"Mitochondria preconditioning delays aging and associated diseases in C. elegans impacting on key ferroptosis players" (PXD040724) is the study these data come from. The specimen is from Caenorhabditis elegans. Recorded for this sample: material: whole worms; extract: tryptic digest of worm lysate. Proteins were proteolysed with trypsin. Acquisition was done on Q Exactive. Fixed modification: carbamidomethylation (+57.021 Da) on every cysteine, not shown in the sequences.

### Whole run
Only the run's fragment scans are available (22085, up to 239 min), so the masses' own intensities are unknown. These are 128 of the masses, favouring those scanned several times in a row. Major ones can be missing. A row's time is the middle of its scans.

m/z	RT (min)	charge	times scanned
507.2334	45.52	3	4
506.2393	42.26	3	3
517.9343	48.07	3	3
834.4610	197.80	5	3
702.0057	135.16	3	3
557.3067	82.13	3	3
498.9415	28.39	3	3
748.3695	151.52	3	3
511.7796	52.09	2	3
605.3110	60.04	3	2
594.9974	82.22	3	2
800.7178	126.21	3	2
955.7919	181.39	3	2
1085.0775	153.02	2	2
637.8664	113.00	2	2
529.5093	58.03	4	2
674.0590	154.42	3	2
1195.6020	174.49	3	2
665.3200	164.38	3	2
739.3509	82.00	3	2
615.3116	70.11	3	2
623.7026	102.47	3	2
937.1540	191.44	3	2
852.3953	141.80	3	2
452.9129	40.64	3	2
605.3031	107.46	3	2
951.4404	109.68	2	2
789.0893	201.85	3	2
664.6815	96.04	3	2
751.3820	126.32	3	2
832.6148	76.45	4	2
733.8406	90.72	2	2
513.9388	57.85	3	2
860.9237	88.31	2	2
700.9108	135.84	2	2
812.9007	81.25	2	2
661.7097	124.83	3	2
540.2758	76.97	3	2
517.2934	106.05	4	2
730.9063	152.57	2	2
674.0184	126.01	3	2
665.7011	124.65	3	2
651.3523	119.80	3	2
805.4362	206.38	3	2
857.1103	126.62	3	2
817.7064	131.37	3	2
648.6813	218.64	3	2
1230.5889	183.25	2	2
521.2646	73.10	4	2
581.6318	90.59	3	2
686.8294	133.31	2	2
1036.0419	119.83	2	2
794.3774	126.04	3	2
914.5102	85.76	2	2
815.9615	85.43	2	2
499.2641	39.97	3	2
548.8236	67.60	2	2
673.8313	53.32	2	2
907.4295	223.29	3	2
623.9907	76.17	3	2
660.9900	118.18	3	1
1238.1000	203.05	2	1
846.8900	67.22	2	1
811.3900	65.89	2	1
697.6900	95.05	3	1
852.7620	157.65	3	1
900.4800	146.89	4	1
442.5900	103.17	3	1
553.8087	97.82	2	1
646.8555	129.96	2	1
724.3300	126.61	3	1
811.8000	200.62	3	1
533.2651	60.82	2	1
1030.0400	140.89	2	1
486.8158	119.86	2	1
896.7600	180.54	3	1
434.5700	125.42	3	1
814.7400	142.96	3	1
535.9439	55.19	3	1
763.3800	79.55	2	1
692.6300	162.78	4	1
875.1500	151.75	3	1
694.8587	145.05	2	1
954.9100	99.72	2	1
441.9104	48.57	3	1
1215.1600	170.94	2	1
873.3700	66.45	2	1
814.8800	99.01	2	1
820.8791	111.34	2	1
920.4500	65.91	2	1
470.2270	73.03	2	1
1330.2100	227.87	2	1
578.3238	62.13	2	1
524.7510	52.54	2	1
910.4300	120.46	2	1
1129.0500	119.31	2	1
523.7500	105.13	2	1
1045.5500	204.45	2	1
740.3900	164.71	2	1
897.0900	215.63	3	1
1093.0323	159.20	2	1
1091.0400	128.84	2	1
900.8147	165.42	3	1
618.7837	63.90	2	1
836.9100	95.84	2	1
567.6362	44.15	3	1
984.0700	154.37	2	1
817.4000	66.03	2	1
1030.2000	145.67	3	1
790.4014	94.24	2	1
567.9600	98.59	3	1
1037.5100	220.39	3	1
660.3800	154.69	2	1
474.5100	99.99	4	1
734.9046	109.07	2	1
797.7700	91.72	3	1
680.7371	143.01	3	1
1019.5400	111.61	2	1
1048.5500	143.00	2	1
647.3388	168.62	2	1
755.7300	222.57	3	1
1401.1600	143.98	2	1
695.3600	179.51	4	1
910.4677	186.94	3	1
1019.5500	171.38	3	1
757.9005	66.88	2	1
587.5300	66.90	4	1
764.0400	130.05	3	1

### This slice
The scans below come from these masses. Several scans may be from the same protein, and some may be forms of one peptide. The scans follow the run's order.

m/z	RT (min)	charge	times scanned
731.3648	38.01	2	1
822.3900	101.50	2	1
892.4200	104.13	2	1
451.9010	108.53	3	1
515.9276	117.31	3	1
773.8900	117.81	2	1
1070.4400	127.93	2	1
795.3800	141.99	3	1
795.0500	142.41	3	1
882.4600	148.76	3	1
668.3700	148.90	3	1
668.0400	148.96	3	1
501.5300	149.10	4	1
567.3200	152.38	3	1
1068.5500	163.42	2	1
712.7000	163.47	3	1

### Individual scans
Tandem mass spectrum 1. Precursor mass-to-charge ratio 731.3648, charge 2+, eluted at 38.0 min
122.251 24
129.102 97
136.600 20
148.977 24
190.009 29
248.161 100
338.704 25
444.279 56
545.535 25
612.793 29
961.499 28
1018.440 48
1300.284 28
Possible identities: {"GGEKETEWTPVTK": "very likely"}
Fragment assignments: y1-H2O at 129.10 | y2 at 248.16 | y4 at 444.28 | y8 at 961.50 | b9 at 1018.44

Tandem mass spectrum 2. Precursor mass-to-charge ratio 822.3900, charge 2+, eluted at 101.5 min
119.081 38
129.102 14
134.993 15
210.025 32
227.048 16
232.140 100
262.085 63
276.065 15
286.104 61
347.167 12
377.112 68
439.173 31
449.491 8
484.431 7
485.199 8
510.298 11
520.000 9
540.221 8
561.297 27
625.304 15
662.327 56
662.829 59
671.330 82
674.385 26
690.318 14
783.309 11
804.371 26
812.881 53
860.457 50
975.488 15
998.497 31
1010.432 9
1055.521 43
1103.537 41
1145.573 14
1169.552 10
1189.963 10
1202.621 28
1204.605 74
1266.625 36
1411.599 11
Possible identities: no reliable match

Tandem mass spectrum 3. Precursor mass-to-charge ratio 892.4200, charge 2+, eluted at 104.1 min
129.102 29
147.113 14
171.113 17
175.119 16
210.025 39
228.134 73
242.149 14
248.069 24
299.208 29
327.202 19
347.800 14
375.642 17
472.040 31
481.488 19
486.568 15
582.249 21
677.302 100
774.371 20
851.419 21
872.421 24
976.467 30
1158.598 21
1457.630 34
Possible identities: {"VAGVCSSFWLGGQCQK": "very likely"}
Fragment assignments: y1-H2O at 129.10 | y1 at 147.11 | b2 at 171.11 | b3 at 228.13 | CS internal at 248.07 | a4 at 299.21 | b4 at 327.20 | y6 at 677.30 | y8 at 976.47 | y12 at 1457.63

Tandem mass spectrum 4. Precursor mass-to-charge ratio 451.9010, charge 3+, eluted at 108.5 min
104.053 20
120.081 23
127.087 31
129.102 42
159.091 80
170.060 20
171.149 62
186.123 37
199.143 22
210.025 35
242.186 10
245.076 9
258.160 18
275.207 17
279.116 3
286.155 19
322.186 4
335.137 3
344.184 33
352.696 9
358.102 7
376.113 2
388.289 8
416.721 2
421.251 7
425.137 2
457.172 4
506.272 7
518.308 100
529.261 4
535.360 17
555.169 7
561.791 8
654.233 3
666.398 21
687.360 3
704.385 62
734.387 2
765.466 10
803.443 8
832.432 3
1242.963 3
Possible identities: {"NVEDMVMFLKK": "near certain"}
Fragment assignments: Imm-M at 104.05 | Imm-F at 120.08 | y1-H2O at 129.10 | a2 at 186.12 | y2 at 275.21 | EDM internal at 376.11 | y3 at 388.29 | y8^2+ at 506.27 | y4 at 535.36 | y9-H2O^2+ at 561.79 | y5 at 666.40 | y6 at 765.47

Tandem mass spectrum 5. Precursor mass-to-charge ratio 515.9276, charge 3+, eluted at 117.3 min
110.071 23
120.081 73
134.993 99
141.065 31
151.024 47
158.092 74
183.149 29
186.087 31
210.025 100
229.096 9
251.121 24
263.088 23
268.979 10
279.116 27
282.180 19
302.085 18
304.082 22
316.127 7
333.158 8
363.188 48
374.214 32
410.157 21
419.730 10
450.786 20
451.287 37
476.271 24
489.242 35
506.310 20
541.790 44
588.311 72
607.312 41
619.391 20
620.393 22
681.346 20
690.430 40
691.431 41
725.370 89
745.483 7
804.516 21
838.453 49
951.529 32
Possible identities: {"NAFMMLLHVDQAR": "near certain"}
Fragment assignments: Imm-H at 110.07 | Imm-F at 120.08 | a2 at 158.09 | b2 at 186.09 | FM-CO internal at 251.12 | MM internal at 263.09 | FM internal at 279.12 | b3-NH3 at 316.13 | b3 at 333.16 | y6^2+ at 363.19 | y3 at 374.21 | FMM internal at 410.16 | y7^2+ at 419.73 | y8^2+ at 476.27 | y4 at 489.24 | y9^2+ at 541.79 | y5 at 588.31 | y10^2+ at 607.31 | y6 at 725.37 | y7 at 838.45 | y8 at 951.53

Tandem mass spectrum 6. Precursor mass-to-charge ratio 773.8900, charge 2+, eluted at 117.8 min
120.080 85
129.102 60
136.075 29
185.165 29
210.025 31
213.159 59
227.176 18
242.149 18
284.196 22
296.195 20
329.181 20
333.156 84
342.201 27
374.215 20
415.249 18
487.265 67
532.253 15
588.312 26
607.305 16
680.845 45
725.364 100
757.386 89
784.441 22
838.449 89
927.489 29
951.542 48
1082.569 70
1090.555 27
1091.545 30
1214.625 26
Possible identities: {"NAFMMLLHVDQAR with an M+1 precursor": "near certain"}
Fragment assignments: Imm-F at 120.08 | LL internal at 227.18 | b3 at 333.16 | y3 at 374.22 | y5 at 588.31 | y10^2+ at 607.31 | y11^2+ at 680.85 | y6 at 725.36 | y7 at 838.45 | y8 at 951.54 | y9 at 1082.57

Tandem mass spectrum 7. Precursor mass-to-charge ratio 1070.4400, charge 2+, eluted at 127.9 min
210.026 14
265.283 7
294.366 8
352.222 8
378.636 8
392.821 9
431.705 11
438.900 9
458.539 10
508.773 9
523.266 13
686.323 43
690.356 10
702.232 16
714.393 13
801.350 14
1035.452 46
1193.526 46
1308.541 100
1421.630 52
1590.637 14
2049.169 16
Possible identities: {"GSNCNWIDGTSFDYSNFR": "very likely"}
Fragment assignments: y4 at 523.27 | y5 at 686.32 | b6-NH3 at 702.23 | y6 at 801.35 | y8 at 1035.45 | y10 at 1193.53 | y11 at 1308.54 | y12 at 1421.63

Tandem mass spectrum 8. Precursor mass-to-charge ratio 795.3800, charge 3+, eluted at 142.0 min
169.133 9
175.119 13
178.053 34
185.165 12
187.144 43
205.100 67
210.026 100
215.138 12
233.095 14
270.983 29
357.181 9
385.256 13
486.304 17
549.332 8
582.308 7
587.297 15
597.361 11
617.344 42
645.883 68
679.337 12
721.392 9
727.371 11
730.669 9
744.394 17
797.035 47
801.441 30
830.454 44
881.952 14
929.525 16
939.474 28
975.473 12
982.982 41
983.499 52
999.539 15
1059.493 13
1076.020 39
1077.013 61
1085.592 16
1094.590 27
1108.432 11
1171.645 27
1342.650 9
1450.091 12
Possible identities: {"TMWSDFEWENKVNVMTPIR with an M+1 precursor": "near certain"}
Fragment assignments: y1 at 175.12 | a2 at 205.10 | b2 at 233.10 | y3 at 385.26 | y4 at 486.30 | y5 at 617.34 | y7 at 830.45 | y14^2+ at 881.95 | y8 at 929.53 | y15^2+ at 939.47 | y16^2+ at 982.98 | y17^2+ at 1076.02

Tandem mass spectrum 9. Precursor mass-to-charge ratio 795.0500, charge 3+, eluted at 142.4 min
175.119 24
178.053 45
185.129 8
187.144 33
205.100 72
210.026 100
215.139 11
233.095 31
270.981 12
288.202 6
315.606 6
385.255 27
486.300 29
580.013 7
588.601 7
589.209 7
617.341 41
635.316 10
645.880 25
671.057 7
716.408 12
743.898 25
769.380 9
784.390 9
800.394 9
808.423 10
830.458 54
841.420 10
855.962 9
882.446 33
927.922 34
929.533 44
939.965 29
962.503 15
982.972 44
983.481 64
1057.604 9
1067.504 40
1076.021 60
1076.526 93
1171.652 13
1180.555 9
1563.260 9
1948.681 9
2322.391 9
Possible identities: {"TMWSDFEWENKVNVMTPIR": "near certain"}
Fragment assignments: y1 at 175.12 | a2 at 205.10 | b2 at 233.10 | y2 at 288.20 | y3 at 385.26 | y4 at 486.30 | y5 at 617.34 | y6 at 716.41 | y12^2+ at 743.90 | y13^2+ at 808.42 | y7 at 830.46 | y8 at 929.53 | y16^2+ at 982.97 | y16^2+ iso1 at 983.48 | y9 at 1057.60 | y17-NH3^2+ at 1067.50 | y17^2+ at 1076.02 | y17^2+ iso1 at 1076.53 | y10 at 1171.65

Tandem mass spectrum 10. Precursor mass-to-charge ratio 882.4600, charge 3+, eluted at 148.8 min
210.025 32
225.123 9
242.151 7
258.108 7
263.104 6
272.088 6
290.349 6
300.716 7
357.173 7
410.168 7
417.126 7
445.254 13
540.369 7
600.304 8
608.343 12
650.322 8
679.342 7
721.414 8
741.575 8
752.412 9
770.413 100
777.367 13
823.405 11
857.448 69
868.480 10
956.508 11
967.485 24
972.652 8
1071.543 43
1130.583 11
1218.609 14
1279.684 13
Possible identities: no confident match

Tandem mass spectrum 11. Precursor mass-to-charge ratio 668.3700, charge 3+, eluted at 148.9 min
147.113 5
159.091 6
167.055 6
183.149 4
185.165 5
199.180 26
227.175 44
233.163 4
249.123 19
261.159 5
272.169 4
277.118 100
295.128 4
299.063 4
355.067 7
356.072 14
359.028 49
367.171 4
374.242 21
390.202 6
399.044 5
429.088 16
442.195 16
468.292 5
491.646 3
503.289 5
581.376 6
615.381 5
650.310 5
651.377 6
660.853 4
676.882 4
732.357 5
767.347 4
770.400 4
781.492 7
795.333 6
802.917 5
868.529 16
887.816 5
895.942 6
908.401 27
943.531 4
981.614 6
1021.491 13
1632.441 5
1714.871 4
Possible identities: {"FRAECMLILSSIIHLAK with an M+1 precursor": "near certain"}
Fragment assignments: y1 at 147.11 | y4 at 468.29 | y5 at 581.38 | y7 at 781.49 | b6 at 795.33 | y8 at 868.53 | b7 at 908.40 | y9 at 981.61 | b8 at 1021.49

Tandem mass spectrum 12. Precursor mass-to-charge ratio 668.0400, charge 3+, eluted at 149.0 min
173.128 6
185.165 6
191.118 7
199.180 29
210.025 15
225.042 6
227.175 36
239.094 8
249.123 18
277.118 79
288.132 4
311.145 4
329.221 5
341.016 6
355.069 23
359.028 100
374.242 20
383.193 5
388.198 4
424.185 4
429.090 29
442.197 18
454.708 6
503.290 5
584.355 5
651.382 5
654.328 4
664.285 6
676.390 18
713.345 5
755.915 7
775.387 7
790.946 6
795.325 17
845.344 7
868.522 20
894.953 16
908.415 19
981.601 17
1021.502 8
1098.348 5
Possible identities: {"FRAECMLILSSIIHLAK": "very likely"}
Fragment assignments: b7^2+ at 454.71 | b5 at 664.29 | b6 at 795.33 | y8 at 868.52 | b7 at 908.42 | y9 at 981.60 | b8 at 1021.50

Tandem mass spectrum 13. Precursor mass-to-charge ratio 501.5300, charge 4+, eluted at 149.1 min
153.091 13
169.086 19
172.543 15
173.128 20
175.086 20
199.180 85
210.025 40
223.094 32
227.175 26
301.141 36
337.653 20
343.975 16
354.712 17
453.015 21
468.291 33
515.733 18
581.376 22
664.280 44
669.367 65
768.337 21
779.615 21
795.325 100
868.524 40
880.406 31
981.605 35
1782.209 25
Possible identities: {"FRAECMLILSSIIHLAK with an M+1 precursor": "very likely"}
Fragment assignments: y4 at 468.29 | y5 at 581.38 | b5 at 664.28 | b6 at 795.33 | y8 at 868.52 | y9 at 981.61

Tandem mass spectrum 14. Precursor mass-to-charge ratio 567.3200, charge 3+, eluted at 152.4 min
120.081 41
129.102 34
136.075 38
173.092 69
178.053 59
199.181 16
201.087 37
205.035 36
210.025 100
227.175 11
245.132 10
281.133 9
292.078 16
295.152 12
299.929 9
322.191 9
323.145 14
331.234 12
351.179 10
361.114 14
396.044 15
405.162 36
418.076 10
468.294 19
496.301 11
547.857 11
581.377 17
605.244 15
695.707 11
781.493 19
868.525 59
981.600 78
Possible identities: {"AECMLILSSIIHLAK with an M+1 precursor": "near certain"}
Fragment assignments: y1-H2O at 129.10 | a2 at 173.09 | LI-CO internal at 199.18 | b2 at 201.09 | LI internal at 227.18 | ML internal at 245.13 | CM internal at 292.08 | y3 at 331.23 | b3 at 361.11 | CML internal at 405.16 | y4 at 468.29 | y5 at 581.38 | b5 at 605.24 | y7 at 781.49 | y8 at 868.53 | y9 at 981.60

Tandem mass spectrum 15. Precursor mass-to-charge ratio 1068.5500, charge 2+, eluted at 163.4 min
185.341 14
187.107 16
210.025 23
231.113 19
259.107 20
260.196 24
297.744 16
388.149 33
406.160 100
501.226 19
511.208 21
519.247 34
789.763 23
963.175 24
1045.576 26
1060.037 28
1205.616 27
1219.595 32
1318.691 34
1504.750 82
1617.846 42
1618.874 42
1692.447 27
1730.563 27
Possible identities: {"EFEIIDALCSNLKDEVLK": "very likely"}
Fragment assignments: b2-H2O at 259.11 | y2 at 260.20 | b3-H2O at 388.15 | b3 at 406.16 | b4-H2O at 501.23 | b4 at 519.25 | y9 at 1045.58 | precursor-NH3^2+ at 1060.04 | y10 at 1205.62 | y11 at 1318.69 | y13 at 1504.75 | y14 at 1617.85

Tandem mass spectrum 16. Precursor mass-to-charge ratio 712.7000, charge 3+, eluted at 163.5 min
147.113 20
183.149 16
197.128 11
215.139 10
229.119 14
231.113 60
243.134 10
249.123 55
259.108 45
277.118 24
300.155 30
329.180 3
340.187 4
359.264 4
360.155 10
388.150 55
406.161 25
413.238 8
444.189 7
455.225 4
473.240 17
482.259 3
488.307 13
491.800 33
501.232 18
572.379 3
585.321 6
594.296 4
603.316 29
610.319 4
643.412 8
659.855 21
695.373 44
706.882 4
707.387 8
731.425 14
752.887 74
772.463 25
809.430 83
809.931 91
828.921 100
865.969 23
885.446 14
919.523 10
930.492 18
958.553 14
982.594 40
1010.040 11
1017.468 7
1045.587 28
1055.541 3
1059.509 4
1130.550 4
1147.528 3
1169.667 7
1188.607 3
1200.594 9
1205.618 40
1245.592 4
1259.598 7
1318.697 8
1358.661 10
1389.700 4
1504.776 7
The same neutral mass as scan 15, at another charge and at about the same time. Recurring here: that scan's b3, y9, y10, y11 and y13.
Possible identities: {"EFEIIDALCSNLKDEVLK": "near certain"}
Fragment assignments: y1 at 147.11 | EI-CO internal at 215.14 | ID internal at 229.12 | EI internal at 243.13 | a2 at 249.12 | b2-H2O at 259.11 | b2 at 277.12 | IDA internal at 300.16 | y3 at 359.26 | b3-H2O at 388.15 | b3 at 406.16 | IIDA internal at 413.24 | y4 at 488.31 | b4-H2O at 501.23 | y5-H2O at 585.32 | y10^2+ at 603.32 | y11^2+ at 659.86 | y12^2+ at 695.37 | y6 at 731.43 | y13^2+ at 752.89 | y14^2+ at 809.43 | y14^2+ iso1 at 809.93 | y15^2+ at 865.97 | y16^2+ at 930.49 | y8 at 958.55 | y9 at 1045.59 | y10 at 1205.62 | y11 at 1318.70 | y13 at 1504.78

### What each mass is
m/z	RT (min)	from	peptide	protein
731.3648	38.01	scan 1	GGEKETEWTPVTK	rps-2
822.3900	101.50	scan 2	unlabelled	-
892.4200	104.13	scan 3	VAGVCSSFWLGGQCQK	Fibrinogen C-terminal domain-containing protein (Q5ZR75)
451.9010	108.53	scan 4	NVEDMVMFLKK	copb-1
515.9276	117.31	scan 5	NAFMMLLHVDQAR	copb-1
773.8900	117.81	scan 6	NAFMMLLHVDQAR with an M+1 precursor	copb-1
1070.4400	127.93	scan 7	GSNCNWIDGTSFDYSNFR	Fibrinogen C-terminal domain-containing protein (Q5ZR75)
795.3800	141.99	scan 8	TMWSDFEWENKVNVMTPIR with an M+1 precursor	copb-1
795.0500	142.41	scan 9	TMWSDFEWENKVNVMTPIR	copb-1
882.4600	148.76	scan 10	unlabelled	-
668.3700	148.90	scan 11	FRAECMLILSSIIHLAK with an M+1 precursor	copb-1
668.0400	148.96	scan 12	FRAECMLILSSIIHLAK	copb-1
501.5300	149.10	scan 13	FRAECMLILSSIIHLAK with an M+1 precursor	copb-1
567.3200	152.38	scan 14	AECMLILSSIIHLAK with an M+1 precursor	copb-1
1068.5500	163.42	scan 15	EFEIIDALCSNLKDEVLK	rps-2
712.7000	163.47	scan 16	EFEIIDALCSNLKDEVLK	rps-2

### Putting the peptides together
- Scans 1, 15 and 16: 2 peptides of Small ribosomal subunit protein uS5 (rps-2, P51403). These scans cover residues 50-62 and 87-104 of its 272 residues.
- Scans 3 and 7: 2 peptides of Fibrinogen C-terminal domain-containing protein (CELE_T15B7.1, Q5ZR75). These scans cover residues 72-105 of its 372 residues.
- Scans 4, 5, 6, 8, 9, 11, 12, 13 and 14: 5 peptides of Coatomer subunit beta (copb-1, Q9TYL9). These scans cover residues 193-205, 353-363, 582-598 and 851-869 of its 971 residues.